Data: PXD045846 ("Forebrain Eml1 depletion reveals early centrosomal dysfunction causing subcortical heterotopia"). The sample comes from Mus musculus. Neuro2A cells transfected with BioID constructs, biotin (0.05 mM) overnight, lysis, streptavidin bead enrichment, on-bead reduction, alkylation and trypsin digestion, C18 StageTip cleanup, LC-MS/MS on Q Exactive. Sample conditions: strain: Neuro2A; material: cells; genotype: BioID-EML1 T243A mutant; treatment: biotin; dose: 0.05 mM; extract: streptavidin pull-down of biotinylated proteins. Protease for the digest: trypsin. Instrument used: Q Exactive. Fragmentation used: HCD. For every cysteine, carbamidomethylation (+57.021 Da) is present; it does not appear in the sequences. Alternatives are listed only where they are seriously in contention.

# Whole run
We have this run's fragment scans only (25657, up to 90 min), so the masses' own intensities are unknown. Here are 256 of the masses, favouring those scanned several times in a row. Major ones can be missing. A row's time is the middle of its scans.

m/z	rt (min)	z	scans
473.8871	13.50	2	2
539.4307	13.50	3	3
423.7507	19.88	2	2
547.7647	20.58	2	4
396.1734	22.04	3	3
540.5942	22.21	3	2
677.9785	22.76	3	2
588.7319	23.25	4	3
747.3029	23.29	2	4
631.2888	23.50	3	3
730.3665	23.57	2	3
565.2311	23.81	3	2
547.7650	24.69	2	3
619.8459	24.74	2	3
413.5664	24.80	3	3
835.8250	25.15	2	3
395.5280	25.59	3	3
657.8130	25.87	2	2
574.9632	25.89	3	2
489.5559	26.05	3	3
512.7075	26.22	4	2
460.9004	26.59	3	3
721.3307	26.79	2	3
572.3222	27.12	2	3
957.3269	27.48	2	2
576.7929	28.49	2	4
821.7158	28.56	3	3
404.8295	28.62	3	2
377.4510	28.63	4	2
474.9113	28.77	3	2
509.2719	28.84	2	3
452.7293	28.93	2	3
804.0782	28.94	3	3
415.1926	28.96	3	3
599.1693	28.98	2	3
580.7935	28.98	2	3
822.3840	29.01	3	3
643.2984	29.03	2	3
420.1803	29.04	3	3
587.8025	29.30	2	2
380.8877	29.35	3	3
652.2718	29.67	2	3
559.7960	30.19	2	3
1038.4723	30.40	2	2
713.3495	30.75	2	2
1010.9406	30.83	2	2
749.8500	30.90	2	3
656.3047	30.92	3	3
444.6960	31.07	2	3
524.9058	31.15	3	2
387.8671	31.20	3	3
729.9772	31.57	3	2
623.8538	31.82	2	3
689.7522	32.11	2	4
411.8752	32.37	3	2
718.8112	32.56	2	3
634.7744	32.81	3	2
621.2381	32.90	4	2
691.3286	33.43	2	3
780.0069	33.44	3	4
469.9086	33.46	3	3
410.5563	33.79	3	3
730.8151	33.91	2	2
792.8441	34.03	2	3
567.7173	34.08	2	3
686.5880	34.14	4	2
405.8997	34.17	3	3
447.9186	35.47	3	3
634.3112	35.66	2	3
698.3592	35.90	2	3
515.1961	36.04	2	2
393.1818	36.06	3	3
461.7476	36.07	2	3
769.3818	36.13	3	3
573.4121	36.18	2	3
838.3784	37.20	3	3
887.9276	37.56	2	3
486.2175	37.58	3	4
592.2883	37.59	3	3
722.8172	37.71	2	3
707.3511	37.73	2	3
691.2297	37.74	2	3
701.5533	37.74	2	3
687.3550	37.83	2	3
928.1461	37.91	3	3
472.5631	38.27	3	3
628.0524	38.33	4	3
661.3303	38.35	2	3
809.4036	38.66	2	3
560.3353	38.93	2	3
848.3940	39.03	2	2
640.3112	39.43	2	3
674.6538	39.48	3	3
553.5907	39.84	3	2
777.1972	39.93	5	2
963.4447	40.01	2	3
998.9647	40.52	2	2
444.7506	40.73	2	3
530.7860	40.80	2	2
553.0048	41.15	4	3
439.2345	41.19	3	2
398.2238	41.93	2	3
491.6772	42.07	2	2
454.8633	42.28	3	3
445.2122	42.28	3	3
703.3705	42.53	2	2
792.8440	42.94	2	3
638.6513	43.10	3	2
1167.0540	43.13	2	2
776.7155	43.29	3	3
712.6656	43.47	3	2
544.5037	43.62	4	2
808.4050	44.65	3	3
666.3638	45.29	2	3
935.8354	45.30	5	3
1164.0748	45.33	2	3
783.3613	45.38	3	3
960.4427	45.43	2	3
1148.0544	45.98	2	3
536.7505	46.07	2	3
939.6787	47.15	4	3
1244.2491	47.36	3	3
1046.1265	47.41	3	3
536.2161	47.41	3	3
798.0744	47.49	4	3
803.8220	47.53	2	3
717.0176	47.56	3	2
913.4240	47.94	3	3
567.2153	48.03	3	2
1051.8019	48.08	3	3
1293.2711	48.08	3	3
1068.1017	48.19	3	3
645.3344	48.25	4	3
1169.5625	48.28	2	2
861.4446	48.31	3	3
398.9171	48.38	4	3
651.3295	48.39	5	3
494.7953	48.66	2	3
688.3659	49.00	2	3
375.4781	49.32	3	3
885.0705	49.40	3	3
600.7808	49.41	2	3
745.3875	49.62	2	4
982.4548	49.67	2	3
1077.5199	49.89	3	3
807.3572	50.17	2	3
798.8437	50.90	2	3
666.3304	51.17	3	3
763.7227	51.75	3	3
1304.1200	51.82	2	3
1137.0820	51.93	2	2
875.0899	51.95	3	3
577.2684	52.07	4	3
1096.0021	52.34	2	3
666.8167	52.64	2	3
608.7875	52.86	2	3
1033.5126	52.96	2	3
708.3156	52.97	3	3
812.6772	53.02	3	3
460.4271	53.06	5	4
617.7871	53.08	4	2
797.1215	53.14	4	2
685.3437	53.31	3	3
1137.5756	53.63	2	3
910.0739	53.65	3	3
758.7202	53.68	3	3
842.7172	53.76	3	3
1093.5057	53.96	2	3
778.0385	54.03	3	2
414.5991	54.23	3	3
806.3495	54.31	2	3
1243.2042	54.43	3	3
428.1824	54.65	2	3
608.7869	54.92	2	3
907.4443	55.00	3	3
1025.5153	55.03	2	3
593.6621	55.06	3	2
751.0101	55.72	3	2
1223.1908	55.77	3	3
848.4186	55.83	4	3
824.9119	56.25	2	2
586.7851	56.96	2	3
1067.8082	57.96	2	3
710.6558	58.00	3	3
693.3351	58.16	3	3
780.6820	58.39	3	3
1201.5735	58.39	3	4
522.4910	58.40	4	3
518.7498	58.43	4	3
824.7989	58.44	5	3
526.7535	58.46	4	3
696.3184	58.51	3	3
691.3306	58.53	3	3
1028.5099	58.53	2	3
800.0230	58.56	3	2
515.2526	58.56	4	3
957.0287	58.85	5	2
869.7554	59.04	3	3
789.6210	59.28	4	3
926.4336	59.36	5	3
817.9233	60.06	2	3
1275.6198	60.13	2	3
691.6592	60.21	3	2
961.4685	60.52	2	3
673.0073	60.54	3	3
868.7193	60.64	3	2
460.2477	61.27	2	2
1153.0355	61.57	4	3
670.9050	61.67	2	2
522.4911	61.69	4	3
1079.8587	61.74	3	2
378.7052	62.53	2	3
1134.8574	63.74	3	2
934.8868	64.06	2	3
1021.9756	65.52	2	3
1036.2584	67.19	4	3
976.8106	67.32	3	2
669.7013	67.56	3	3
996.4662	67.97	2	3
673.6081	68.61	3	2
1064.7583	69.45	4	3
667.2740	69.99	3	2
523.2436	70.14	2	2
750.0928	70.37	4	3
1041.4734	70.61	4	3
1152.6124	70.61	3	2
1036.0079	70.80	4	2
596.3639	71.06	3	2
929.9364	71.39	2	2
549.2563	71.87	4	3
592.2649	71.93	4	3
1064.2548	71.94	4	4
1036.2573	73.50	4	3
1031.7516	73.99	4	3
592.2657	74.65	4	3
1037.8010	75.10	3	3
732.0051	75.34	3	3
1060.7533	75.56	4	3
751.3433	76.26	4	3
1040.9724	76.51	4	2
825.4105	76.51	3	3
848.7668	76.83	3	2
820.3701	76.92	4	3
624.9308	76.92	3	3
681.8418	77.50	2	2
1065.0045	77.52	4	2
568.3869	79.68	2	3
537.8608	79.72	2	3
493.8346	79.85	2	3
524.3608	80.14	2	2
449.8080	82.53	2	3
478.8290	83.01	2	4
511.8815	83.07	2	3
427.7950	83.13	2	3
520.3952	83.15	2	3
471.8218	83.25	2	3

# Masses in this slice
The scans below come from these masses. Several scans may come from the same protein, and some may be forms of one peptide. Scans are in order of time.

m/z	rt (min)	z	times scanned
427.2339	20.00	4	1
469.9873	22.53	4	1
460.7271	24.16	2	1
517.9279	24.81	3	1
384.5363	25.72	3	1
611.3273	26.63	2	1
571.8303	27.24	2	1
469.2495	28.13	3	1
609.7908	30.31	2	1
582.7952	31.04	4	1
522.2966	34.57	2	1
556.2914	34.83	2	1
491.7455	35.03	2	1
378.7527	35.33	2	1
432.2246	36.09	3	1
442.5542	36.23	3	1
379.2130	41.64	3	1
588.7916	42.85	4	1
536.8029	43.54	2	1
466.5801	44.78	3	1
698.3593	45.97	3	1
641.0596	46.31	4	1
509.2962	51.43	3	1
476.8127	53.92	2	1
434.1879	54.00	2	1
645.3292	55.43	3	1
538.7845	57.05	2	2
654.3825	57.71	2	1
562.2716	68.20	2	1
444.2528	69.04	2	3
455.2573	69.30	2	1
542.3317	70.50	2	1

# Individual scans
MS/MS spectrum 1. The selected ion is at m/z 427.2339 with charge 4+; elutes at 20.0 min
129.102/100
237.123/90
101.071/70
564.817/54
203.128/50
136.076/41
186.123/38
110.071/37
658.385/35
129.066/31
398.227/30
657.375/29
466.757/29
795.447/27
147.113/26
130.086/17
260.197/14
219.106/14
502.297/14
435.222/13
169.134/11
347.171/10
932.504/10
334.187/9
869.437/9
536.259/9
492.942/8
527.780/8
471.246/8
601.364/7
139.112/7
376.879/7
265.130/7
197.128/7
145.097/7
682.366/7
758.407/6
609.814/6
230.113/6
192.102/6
Likeliest peptide: GATYGKPVHHGVNQLK
Probability: 0.99
Ion assignments:
m/z 129.102: y1-H2O
m/z 101.071: a2
m/z 564.817: y10^2+
m/z 136.076: imm Y
m/z 186.123: int(GK)
m/z 110.071: imm H
m/z 658.385: y6
m/z 129.066: b2
m/z 398.227: y7^2+
m/z 657.375: y12^2+
m/z 466.757: y8^2+
m/z 795.447: y7
m/z 147.113: y1
m/z 130.086: y1-NH3
m/z 260.197: y2
m/z 502.297: y4
m/z 169.134: int(PV-CO)
m/z 932.504: y8
m/z 334.187: int(PVH)
m/z 492.942: y13^3+
m/z 471.246: int(PVHH)
m/z 601.364: y5
m/z 376.879: y10^3+
m/z 197.128: int(PV)
m/z 230.113: b3

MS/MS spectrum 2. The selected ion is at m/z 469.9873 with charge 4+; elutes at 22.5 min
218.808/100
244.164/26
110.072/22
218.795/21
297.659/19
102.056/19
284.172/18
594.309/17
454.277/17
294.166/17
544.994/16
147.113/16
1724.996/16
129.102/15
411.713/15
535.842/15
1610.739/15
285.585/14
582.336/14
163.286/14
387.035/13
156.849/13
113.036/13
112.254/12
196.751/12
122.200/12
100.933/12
Likeliest peptide: RHSVNLDEGESAQAVHK
Probability: 0.90
Ion assignments:
m/z 110.072: imm H
m/z 297.659: b5^2+
m/z 102.056: imm E
m/z 284.172: y2
m/z 594.309: b5
m/z 454.277: y4
m/z 294.166: b2
m/z 147.113: y1
m/z 129.102: y1-H2O
m/z 411.713: b7^2+
m/z 582.336: y5

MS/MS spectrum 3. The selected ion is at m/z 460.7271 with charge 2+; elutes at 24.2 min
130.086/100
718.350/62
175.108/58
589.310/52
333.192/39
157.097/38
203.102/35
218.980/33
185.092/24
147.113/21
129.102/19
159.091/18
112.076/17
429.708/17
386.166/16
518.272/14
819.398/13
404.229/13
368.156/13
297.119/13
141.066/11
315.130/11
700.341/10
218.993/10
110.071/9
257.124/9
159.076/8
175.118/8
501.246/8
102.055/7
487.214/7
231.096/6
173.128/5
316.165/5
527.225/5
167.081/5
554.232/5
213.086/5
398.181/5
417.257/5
Likeliest peptide: TTEANAWK
Probability: 0.99
Ion assignments:
m/z 130.086: y1-NH3
m/z 718.350: y6
m/z 175.108: a2
m/z 589.310: y5
m/z 333.192: y2
m/z 203.102: b2
m/z 185.092: b2-H2O
m/z 147.113: y1
m/z 129.102: y1-H2O
m/z 159.091: imm W
m/z 386.166: int(EANA)
m/z 518.272: y4
m/z 819.398: y7
m/z 404.229: y3
m/z 297.119: int(EAN-H2O)
m/z 315.130: int(EAN)
m/z 700.341: y6-H2O
m/z 257.124: int(ANA)
m/z 501.246: y4-NH3
m/z 102.055: imm E
m/z 231.096: int(TE)
m/z 316.165: y2-NH3
m/z 213.086: int(TE-H2O)

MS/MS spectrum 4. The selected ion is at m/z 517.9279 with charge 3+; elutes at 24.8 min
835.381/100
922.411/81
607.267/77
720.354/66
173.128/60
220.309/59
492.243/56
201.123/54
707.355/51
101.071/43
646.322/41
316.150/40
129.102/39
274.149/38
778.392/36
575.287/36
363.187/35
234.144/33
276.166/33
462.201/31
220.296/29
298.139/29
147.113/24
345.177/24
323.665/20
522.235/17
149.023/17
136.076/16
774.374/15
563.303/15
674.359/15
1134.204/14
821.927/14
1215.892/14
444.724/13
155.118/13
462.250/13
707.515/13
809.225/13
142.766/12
Likeliest peptide: KAM(+15.99)DLAQAGSTVESK
Probability: 0.99
Ion assignments:
m/z 707.355: y7
m/z 101.071: imm Q
m/z 646.322: b6
m/z 316.150: int(VES)
m/z 129.102: y1-H2O
m/z 778.392: y8
m/z 575.287: b5
m/z 363.187: y3
m/z 234.144: y2
m/z 462.201: b4
m/z 298.139: int(VES-H2O)
m/z 147.113: y1
m/z 345.177: y3-H2O
m/z 323.665: b6^2+
m/z 774.374: b7
m/z 563.303: y5
m/z 444.724: y9-H2O^2+
m/z 462.250: y4

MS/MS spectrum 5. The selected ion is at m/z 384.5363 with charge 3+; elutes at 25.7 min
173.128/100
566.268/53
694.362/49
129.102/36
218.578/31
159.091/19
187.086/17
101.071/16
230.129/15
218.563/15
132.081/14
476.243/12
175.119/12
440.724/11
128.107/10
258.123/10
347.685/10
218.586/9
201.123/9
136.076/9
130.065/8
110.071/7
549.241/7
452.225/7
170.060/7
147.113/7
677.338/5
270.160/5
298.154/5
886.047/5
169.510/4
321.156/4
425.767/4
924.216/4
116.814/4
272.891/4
Likeliest peptide: TVAWKNNYR
Probability: 0.99
Ion assignments:
m/z 173.128: a2
m/z 566.268: y4
m/z 694.362: y5
m/z 159.091: imm W
m/z 230.129: int(AW-CO)
m/z 476.243: y7^2+
m/z 175.119: y1
m/z 440.724: y6^2+
m/z 258.123: int(AW)
m/z 347.685: y5^2+
m/z 201.123: b2
m/z 136.076: imm Y
m/z 549.241: y4-NH3
m/z 452.225: y3
m/z 677.338: y5-NH3
m/z 321.156: y2-NH3

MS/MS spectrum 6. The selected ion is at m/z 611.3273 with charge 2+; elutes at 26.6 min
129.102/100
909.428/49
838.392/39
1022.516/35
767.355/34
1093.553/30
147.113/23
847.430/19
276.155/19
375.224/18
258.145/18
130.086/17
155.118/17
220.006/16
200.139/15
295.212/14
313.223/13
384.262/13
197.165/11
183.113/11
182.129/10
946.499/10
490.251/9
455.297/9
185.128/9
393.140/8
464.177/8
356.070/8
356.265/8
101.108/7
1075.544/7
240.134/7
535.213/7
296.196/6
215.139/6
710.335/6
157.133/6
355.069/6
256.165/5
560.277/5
Likeliest peptide: KALAAGGYDVEK
Probability: 0.99
Ion assignments:
m/z 129.102: y1-H2O
m/z 909.428: y9
m/z 838.392: y8
m/z 1022.516: y10
m/z 767.355: y7
m/z 1093.553: y11
m/z 147.113: y1
m/z 847.430: b9
m/z 276.155: y2
m/z 375.224: y3
m/z 258.145: y2-H2O
m/z 130.086: y1-NH3
m/z 200.139: b2
m/z 295.212: b3-H2O
m/z 313.223: b3
m/z 384.262: b4
m/z 183.113: b2-NH3
m/z 182.129: b2-H2O
m/z 946.499: b10
m/z 490.251: y4
m/z 455.297: b5
m/z 185.128: int(AL)
m/z 393.140: int(GGYD)
m/z 356.265: a4
m/z 101.108: a1
m/z 1075.544: b11
m/z 296.196: b3-NH3
m/z 710.335: y6
m/z 157.133: int(AL-CO)
m/z 256.165: int(ALA)

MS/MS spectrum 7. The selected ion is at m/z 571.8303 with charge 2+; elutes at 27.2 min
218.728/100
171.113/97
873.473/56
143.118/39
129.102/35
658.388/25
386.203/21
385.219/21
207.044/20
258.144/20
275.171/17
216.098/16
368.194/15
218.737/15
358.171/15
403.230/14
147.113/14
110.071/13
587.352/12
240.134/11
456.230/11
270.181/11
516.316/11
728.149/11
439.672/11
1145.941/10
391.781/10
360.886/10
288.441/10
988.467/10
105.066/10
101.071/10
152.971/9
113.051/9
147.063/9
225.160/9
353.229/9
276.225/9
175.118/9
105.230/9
Likeliest peptide: VAVSQAALQQK
Probability: 0.99
Ion assignments:
m/z 171.113: b2
m/z 873.473: y8
m/z 143.118: a2
m/z 129.102: y1-H2O
m/z 658.388: y6
m/z 386.203: y3-NH3
m/z 385.219: y3-H2O
m/z 258.144: y2-NH3
m/z 275.171: y2
m/z 216.098: int(SQ)
m/z 358.171: int(SQAA)
m/z 403.230: y3
m/z 147.113: y1
m/z 587.352: y5
m/z 270.181: b3
m/z 516.316: y4
m/z 101.071: imm Q

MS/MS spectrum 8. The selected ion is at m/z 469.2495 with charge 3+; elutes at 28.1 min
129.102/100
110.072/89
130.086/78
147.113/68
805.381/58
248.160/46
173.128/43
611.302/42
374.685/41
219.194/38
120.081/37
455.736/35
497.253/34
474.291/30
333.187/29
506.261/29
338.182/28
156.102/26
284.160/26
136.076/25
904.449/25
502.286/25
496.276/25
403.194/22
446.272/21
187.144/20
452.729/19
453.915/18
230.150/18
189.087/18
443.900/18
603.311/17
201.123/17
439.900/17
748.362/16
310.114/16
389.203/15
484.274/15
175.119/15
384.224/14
Likeliest peptide: RPTFRNPFNEK
Probability: 0.30
Ion assignments:
m/z 129.102: y1-H2O
m/z 130.086: y1-NH3
m/z 147.113: y1
m/z 374.685: y6^2+
m/z 120.081: imm F
m/z 338.182: b3-NH3
m/z 904.449: y7
m/z 502.286: b4
m/z 452.729: y7^2+
m/z 748.362: y6
m/z 484.274: b4-H2O

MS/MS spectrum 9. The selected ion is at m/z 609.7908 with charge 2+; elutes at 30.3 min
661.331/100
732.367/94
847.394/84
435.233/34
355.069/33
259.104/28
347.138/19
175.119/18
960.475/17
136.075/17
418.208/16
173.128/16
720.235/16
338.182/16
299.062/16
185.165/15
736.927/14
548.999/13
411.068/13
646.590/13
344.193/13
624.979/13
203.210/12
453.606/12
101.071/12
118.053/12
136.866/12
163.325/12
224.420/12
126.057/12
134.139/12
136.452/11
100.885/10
Likeliest peptide: GSNLDAPEPYR
Probability: 0.99
Ion assignments:
m/z 661.331: y5
m/z 732.367: y6
m/z 847.394: y7
m/z 435.233: y3
m/z 259.104: b3
m/z 175.119: y1
m/z 960.475: y8
m/z 136.075: imm Y
m/z 418.208: y3-NH3
m/z 338.182: y2

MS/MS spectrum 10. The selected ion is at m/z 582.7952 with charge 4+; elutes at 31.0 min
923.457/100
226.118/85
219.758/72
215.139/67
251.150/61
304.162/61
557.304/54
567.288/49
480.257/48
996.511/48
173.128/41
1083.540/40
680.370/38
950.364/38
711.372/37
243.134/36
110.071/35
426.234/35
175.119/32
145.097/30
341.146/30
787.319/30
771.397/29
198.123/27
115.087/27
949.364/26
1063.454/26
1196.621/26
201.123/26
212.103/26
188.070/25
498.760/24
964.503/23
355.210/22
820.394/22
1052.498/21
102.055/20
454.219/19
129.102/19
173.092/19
Likeliest peptide: IHTQPNESPQLSPQDVTTHAK
Probability: 0.99
Ion assignments:
m/z 251.150: b2
m/z 557.304: y5
m/z 480.257: b4
m/z 996.511: y9
m/z 1083.540: y10
m/z 711.372: y13^2+
m/z 110.071: imm H
m/z 426.234: int(SPQL)
m/z 341.146: int(PNE)
m/z 771.397: y7
m/z 1196.621: y11
m/z 201.123: y2-NH3
m/z 498.760: y9^2+
m/z 355.210: y3
m/z 820.394: b7
m/z 102.055: imm E
m/z 454.219: b8^2+
m/z 129.102: y1-H2O

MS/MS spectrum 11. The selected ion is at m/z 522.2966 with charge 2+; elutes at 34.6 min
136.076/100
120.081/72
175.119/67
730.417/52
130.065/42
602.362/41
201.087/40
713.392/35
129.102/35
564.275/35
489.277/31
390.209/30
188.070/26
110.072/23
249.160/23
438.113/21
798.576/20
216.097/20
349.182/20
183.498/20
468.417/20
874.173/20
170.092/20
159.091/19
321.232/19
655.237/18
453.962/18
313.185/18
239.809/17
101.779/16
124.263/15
Likeliest peptide: EAIQLVNTR
Probability: 0.98
Ion assignments:
m/z 175.119: y1
m/z 730.417: y6
m/z 602.362: y5
m/z 201.087: b2
m/z 713.392: y6-NH3
m/z 489.277: y4
m/z 390.209: y3
m/z 313.185: int(AIQ)

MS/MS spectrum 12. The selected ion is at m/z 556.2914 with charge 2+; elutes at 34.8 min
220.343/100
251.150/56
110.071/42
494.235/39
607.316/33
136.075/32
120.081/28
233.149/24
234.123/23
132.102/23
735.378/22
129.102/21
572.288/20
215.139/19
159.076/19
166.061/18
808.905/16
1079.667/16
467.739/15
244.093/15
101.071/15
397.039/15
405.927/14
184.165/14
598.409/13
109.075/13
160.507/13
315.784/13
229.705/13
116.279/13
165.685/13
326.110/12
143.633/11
Likeliest peptide: LHNELQSGTL
Probability: 0.99
Ion assignments:
m/z 251.150: b2
m/z 110.071: imm H
m/z 494.235: b4
m/z 607.316: b5
m/z 233.149: y2
m/z 132.102: y1
m/z 735.378: b6
m/z 215.139: y2-H2O
m/z 101.071: imm Q

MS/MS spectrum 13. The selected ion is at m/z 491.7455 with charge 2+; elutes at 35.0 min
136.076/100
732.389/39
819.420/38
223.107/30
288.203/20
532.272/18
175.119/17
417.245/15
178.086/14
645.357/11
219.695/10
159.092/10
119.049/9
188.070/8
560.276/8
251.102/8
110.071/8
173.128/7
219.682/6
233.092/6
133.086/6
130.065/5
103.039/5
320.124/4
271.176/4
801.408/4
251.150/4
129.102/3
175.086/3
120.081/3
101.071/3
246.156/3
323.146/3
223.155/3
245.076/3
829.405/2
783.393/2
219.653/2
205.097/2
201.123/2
Likeliest peptide: YSSLDELR
Probability: 0.99
Ion assignments:
m/z 136.076: imm Y
m/z 732.389: y6
m/z 819.420: y7
m/z 223.107: a2
m/z 288.203: y2
m/z 532.272: y4
m/z 175.119: y1
m/z 417.245: y3
m/z 645.357: y5
m/z 251.102: b2
m/z 173.128: int(SL-CO)
m/z 233.092: b2-H2O
m/z 320.124: b3-H2O
m/z 271.176: y2-NH3
m/z 801.408: y7-H2O
m/z 245.076: int(DE)
m/z 201.123: int(SL)

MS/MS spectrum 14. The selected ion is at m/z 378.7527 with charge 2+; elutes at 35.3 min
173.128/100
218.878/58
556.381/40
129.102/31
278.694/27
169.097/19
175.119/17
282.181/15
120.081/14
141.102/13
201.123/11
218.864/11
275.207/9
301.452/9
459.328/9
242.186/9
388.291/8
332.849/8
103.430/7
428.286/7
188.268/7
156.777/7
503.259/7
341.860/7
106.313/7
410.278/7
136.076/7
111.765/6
Likeliest peptide: SLPALKK
Probability: 0.95
Ion assignments:
m/z 173.128: a2
m/z 556.381: y5
m/z 129.102: y1-H2O
m/z 278.694: y5^2+
m/z 169.097: int(PA)
m/z 282.181: int(LPA)
m/z 141.102: int(PA-CO)
m/z 201.123: b2
m/z 275.207: y2
m/z 459.328: y4
m/z 242.186: int(LK)
m/z 388.291: y3
m/z 410.278: int(PALK)

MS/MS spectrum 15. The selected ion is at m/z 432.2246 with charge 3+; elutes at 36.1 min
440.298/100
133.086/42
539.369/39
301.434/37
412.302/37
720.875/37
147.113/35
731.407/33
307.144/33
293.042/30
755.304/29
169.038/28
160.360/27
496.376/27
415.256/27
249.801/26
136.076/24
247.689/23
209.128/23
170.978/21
Likeliest peptide: RVIAVADDFCK with an M+1 precursor
Probability: 0.65
Ion assignments:
m/z 440.298: b4
m/z 539.369: b5
m/z 412.302: a4
m/z 147.113: y1
m/z 307.144: y2
m/z 755.304: y6

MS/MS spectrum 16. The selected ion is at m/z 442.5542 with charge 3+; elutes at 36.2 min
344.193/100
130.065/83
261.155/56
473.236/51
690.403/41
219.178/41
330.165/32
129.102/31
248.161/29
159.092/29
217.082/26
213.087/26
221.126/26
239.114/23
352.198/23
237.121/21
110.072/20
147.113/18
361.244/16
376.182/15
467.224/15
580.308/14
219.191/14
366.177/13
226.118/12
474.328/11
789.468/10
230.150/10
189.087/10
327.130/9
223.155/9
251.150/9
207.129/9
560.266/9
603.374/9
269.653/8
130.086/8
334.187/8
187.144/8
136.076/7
Likeliest peptide: ITHLDWSPDNK
Probability: 0.99
Ion assignments:
m/z 261.155: y2
m/z 473.236: y4
m/z 129.102: y1-H2O
m/z 159.092: imm W
m/z 352.198: b3
m/z 237.121: y4^2+
m/z 110.072: imm H
m/z 147.113: y1
m/z 376.182: y3
m/z 467.224: int(THLD)
m/z 580.308: b5
m/z 366.177: int(HLD)
m/z 327.130: int(PDN)
m/z 560.266: y5
m/z 130.086: y1-NH3
m/z 334.187: b3-H2O
m/z 187.144: a2

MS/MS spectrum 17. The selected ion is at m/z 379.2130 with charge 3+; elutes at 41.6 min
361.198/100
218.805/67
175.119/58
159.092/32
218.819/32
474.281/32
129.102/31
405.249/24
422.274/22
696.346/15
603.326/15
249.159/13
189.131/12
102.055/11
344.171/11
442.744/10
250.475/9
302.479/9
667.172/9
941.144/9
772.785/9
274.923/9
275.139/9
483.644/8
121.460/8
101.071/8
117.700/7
Likeliest peptide: KYIQELWR
Probability: 0.99
Ion assignments:
m/z 361.198: y2
m/z 175.119: y1
m/z 159.092: imm W
m/z 474.281: y3
m/z 405.249: b3
m/z 603.326: y4
m/z 102.055: imm E
m/z 344.171: y2-NH3
m/z 275.139: b2-NH3
m/z 101.071: imm Q

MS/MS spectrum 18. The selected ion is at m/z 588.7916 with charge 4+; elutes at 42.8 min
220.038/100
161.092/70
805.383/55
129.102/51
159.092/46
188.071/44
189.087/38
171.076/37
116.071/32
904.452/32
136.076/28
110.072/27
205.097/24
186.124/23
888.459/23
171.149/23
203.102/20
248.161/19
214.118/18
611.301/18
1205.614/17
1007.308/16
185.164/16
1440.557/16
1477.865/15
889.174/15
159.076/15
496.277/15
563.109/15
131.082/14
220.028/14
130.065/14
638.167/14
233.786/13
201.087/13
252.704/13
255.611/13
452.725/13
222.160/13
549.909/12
Likeliest peptide: TSGTTEANAWKSTLVGHDTFTK
Probability: 0.90
Ion assignments:
m/z 161.092: a2
m/z 805.383: y7
m/z 129.102: y1-H2O
m/z 159.092: imm W
m/z 189.087: b2
m/z 171.076: b2-H2O
m/z 116.071: y2-NH3^2+
m/z 904.452: y8
m/z 110.072: imm H
m/z 888.459: y16^2+
m/z 203.102: int(TT)
m/z 248.161: y2
m/z 611.301: y5
m/z 1205.614: y11
m/z 159.076: int(GT)
m/z 496.277: y4
m/z 131.082: int(GT-CO)
m/z 201.087: int(EA)
m/z 452.725: y8^2+

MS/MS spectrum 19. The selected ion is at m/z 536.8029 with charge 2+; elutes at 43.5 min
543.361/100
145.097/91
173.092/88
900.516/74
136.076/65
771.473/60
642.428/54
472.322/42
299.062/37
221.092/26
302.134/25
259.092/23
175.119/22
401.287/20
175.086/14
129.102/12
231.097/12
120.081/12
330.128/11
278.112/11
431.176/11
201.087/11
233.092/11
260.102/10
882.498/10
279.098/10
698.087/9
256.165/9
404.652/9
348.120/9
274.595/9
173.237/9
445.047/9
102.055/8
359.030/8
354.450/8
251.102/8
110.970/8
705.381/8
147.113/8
Likeliest peptide: TAEEVAALIR
Probability: 0.99
Ion assignments:
m/z 543.361: y5
m/z 145.097: a2
m/z 173.092: b2
m/z 900.516: y8
m/z 771.473: y7
m/z 642.428: y6
m/z 472.322: y4
m/z 302.134: b3
m/z 259.092: int(EE)
m/z 175.119: y1
m/z 401.287: y3
m/z 231.097: int(EE-CO)
m/z 330.128: int(AEE)
m/z 431.176: b4
m/z 201.087: int(AE)
m/z 882.498: y8-H2O
m/z 256.165: int(AAL)
m/z 102.055: imm E

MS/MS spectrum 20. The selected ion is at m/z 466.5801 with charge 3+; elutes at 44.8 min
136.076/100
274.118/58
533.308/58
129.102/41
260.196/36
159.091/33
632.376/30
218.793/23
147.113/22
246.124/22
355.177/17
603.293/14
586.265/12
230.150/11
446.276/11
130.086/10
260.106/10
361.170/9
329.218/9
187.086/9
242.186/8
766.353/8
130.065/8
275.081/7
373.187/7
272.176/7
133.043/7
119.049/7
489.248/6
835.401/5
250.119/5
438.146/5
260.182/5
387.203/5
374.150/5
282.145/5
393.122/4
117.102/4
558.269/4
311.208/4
Likeliest peptide: TKVCNYVSWIK
Probability: 0.99
Ion assignments:
m/z 136.076: imm Y
m/z 274.118: int(SW)
m/z 533.308: y4
m/z 129.102: y1-H2O
m/z 260.196: y2
m/z 159.091: imm W
m/z 632.376: y5
m/z 147.113: y1
m/z 246.124: int(SW-CO)
m/z 355.177: int(VSW-H2O)
m/z 603.293: b5
m/z 586.265: b5-NH3
m/z 230.150: b2
m/z 446.276: y3
m/z 130.086: y1-NH3
m/z 260.106: int(VC)
m/z 329.218: b3
m/z 242.186: y2-H2O
m/z 766.353: b6
m/z 275.081: int(CN)
m/z 373.187: int(VSW)
m/z 133.043: imm C(cam)
m/z 489.248: b4
m/z 438.146: int(CNY)
m/z 387.203: int(SWI)
m/z 374.150: int(VCN)
m/z 311.208: b3-H2O

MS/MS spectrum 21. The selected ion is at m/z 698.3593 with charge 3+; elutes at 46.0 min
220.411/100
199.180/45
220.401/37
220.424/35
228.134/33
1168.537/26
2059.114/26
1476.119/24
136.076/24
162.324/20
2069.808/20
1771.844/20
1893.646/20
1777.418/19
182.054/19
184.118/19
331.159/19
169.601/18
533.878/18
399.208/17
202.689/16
Likeliest peptide: unknown

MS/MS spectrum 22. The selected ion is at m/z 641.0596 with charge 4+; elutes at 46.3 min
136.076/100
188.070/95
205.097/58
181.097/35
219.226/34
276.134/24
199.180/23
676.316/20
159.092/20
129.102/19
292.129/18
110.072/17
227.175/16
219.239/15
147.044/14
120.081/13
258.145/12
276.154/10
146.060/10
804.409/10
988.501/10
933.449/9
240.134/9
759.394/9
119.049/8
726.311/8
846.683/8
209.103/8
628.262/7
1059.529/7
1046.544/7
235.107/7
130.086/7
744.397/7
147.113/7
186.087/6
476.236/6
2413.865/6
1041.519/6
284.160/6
Likeliest peptide: YQDDNSLAHPNLFIEKAEAEEK
Probability: 0.90
Ion assignments:
m/z 136.076: imm Y
m/z 676.316: y6
m/z 129.102: y1-H2O
m/z 292.129: b2
m/z 110.072: imm H
m/z 120.081: imm F
m/z 258.145: y2-H2O
m/z 276.154: y2
m/z 804.409: y7
m/z 933.449: y8
m/z 759.394: y13^2+
m/z 628.262: b11^2+
m/z 1046.544: y9
m/z 130.086: y1-NH3
m/z 147.113: y1
m/z 476.236: y4

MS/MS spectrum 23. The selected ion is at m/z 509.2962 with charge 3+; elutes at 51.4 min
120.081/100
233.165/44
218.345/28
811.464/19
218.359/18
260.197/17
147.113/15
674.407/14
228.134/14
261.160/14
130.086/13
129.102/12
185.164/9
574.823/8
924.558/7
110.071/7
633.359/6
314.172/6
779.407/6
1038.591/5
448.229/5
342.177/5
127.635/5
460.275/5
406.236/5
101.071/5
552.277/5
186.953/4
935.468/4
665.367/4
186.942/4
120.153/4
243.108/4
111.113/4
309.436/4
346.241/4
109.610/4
Likeliest peptide: FLVQNIHTLAELK
Probability: 0.99
Ion assignments:
m/z 120.081: imm F
m/z 233.165: a2
m/z 811.464: y7
m/z 260.197: y2
m/z 147.113: y1
m/z 674.407: y6
m/z 228.134: int(VQ)
m/z 261.160: b2
m/z 130.086: y1-NH3
m/z 129.102: y1-H2O
m/z 574.823: y10-H2O^2+
m/z 924.558: y8
m/z 110.071: imm H
m/z 633.359: y11^2+
m/z 314.172: int(LAE)
m/z 1038.591: y9
m/z 342.177: int(VQN)
m/z 460.275: y4
m/z 406.236: y7^2+
m/z 101.071: imm Q
m/z 243.108: int(QN)

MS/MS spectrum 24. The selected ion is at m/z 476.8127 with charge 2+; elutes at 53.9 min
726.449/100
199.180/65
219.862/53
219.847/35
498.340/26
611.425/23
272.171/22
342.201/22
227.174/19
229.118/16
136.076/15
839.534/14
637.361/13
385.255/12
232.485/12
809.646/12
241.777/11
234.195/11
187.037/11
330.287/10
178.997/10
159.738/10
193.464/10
Likeliest peptide: IIDLIIPR
Probability: 0.99
Ion assignments:
m/z 726.449: y6
m/z 199.180: a2
m/z 498.340: y4
m/z 611.425: y5
m/z 272.171: y2
m/z 342.201: b3
m/z 227.174: b2
m/z 229.118: int(ID)
m/z 839.534: y7
m/z 385.255: y3

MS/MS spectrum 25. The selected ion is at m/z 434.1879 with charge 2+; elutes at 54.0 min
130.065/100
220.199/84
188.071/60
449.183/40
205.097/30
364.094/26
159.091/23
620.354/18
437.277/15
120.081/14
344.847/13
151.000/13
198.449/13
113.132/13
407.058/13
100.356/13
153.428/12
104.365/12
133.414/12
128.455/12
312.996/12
Likeliest peptide: not identified

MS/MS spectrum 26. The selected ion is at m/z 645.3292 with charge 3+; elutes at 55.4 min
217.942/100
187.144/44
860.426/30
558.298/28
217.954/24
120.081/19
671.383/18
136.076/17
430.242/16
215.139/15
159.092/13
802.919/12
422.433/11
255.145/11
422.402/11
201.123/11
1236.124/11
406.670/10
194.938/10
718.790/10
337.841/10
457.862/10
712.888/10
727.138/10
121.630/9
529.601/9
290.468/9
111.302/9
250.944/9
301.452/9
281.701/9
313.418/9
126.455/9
Likeliest peptide: TLDSWRDEFLIQASPR
Probability: 0.90
Ion assignments:
m/z 187.144: a2
m/z 860.426: y14^2+
m/z 558.298: y5
m/z 120.081: imm F
m/z 671.383: y6
m/z 430.242: y4
m/z 215.139: b2
m/z 159.092: imm W
m/z 802.919: y13^2+
m/z 255.145: y2-NH3

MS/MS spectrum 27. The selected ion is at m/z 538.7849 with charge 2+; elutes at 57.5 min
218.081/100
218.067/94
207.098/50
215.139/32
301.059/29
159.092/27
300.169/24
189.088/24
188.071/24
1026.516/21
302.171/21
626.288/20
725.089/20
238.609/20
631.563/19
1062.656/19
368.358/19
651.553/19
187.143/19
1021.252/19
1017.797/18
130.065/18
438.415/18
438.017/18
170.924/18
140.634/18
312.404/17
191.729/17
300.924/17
Likeliest peptide: no reliable match

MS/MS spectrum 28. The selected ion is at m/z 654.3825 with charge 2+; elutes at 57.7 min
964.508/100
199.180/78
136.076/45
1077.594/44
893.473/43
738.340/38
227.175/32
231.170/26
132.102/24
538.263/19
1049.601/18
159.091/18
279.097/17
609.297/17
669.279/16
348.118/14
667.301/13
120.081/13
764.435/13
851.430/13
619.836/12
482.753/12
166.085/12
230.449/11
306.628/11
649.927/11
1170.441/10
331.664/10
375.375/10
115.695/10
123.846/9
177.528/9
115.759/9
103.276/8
Likeliest peptide: LIEALSHEAIVL
Probability: 0.99
Ion assignments:
m/z 964.508: b9
m/z 199.180: a2
m/z 1077.594: b10
m/z 893.473: b8
m/z 227.175: b2
m/z 231.170: y2
m/z 132.102: y1
m/z 1049.601: a10
m/z 764.435: b7
m/z 482.753: b9^2+

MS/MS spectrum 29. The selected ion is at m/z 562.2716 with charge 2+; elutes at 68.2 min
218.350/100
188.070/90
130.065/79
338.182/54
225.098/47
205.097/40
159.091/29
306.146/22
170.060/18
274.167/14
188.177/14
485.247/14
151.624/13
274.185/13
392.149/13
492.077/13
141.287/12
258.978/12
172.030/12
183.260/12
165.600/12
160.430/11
Likeliest peptide: SHIFFWTW
Probability: 0.99
Ion assignments:
m/z 338.182: b3
m/z 225.098: b2
m/z 205.097: y1
m/z 159.091: imm W
m/z 306.146: y2
m/z 485.247: b4

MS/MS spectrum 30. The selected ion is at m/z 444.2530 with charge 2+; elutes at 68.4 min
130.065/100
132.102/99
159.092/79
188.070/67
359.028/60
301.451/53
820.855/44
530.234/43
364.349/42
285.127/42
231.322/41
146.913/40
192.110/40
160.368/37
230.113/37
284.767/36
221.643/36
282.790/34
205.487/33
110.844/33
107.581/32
Likeliest peptide: unassigned

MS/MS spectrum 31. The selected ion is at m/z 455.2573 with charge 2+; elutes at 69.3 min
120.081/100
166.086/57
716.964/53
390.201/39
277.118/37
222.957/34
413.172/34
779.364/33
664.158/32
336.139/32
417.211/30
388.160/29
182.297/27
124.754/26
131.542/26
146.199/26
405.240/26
Likeliest peptide: EFLIQIF
Probability: 0.90
Ion assignments:
m/z 120.081: imm F
m/z 166.086: y1
m/z 390.201: b3
m/z 277.118: b2

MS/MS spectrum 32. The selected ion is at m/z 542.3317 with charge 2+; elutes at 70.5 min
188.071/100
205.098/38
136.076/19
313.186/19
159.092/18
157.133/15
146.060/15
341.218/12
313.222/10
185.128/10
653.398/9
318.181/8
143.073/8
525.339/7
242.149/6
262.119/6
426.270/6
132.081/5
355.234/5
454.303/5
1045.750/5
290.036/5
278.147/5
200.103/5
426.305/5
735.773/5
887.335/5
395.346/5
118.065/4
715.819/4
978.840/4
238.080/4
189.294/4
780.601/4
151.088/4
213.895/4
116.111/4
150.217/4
Likeliest peptide: ALGVLAQLIW
Probability: 0.99
Ion assignments:
m/z 205.098: y1
m/z 313.186: int(LAQ)
m/z 159.092: imm W
m/z 157.133: a2
m/z 341.218: b4
m/z 313.222: a4
m/z 185.128: b2
m/z 653.398: b7
m/z 318.181: y2
m/z 525.339: b6
m/z 242.149: b3
m/z 426.270: int(LAQL)
m/z 355.234: int(QLI)
m/z 454.303: b5
m/z 426.305: a5

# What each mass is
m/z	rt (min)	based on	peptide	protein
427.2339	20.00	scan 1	GATYGKPVHHGVNQLK	Rpl15
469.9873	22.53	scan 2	RHSVNLDEGESAQAVHK	Mki67
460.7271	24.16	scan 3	TTEANAWK	Streptavidin (P22629) of Streptomyces avidinii, a contaminant
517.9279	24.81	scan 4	KAM(+15.99)DLAQAGSTVESK	Rrp12
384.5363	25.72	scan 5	TVAWKNNYR	Streptavidin (P22629) of Streptomyces avidinii, a contaminant
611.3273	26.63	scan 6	KALAAGGYDVEK	H1-5
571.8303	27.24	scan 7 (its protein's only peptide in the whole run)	VAVSQAALQQK	Wwc2 (rests on one peptide)
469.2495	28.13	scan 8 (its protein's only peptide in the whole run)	RPTFRNPFNEK (only a guess)	Igsf10, if the peptide is right (rests on one peptide)
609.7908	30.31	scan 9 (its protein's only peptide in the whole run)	GSNLDAPEPYR	Dnmt1 (rests on one peptide)
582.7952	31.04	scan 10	IHTQPNESPQLSPQDVTTHAK	Prpf8
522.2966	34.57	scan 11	EAIQLVNTR	Aldh18a1
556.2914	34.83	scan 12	LHNELQSGTL	Rrp12
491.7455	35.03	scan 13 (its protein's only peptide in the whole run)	YSSLDELR	gag (rests on one peptide)
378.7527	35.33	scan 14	SLPALKK	H1-5
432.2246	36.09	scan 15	RVIAVADDFCK with an M+1 precursor (uncertain)	Eml4, if the peptide is right
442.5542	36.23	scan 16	ITHLDWSPDNK	Eml4
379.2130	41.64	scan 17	KYIQELWR	Rpl15
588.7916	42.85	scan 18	TSGTTEANAWKSTLVGHDTFTK	Streptavidin (P22629) of Streptomyces avidinii, a contaminant
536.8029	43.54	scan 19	TAEEVAALIR	Prpf8
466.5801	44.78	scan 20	TKVCNYVSWIK	PRSS1 of Bos taurus, a contaminant
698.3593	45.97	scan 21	unassigned	-
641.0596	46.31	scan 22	YQDDNSLAHPNLFIEKAEAEEK	Rsrc1
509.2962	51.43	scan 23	FLVQNIHTLAELK	Brix1
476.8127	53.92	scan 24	IIDLIIPR	Aldh18a1
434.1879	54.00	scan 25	unassigned	-
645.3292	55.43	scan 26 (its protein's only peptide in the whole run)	TLDSWRDEFLIQASPR	Rab7a (rests on one peptide)
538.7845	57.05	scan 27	unassigned	-
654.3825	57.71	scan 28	LIEALSHEAIVL	Rcc2
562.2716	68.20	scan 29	SHIFFWTW	Eml4
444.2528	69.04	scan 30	unassigned	-
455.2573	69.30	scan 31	EFLIQIF	Brix1
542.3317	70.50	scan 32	ALGVLAQLIW	Cs

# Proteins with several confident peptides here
- Scans 1 and 17: 2 peptides of Large ribosomal subunit protein eL15 (Rpl15, Q9CZM2). These scans cover residues 5-12 and 78-93 of its 204 residues.
- Scans 3, 5 and 18: 3 peptides of Streptavidin (P22629, Streptomyces avidinii), a common contaminant. These scans cover residues 100-108 and 135-156 of its 183 residues.
- Scans 4 and 12: 2 peptides of RRP12-like protein (Rrp12, Q6P5B0). These scans cover residues 58-67 and 600-614 of its 1295 residues.
- Scans 6 and 14: 2 peptides of Histone H1.5 (H1-5, P43276). These scans cover residues 58-75 of its 223 residues.
- Scans 10 and 19: 2 peptides of Pre-mRNA-processing-splicing factor 8 (Prpf8, Q99PV0). These scans cover residues 1841-1850 and 2178-2198 of its 2335 residues.
- Scans 11 and 24: 2 peptides of Delta-1-pyrroline-5-carboxylate synthase (Aldh18a1, Q9Z110). These scans cover residues 531-539 and 551-558 of its 795 residues.
- Scans 16 and 29: 2 peptides of Echinoderm microtubule-associated protein-like 4 (Eml4, Q3UMY5). These scans cover residues 442-449 and 735-745 of its 988 residues. Scan 15 may belong here too.
- Scans 23 and 31: 2 peptides of Ribosome biogenesis protein BRX1 homolog (Brix1, Q9DCA5). These scans cover residues 141-153 and 183-189 of its 353 residues.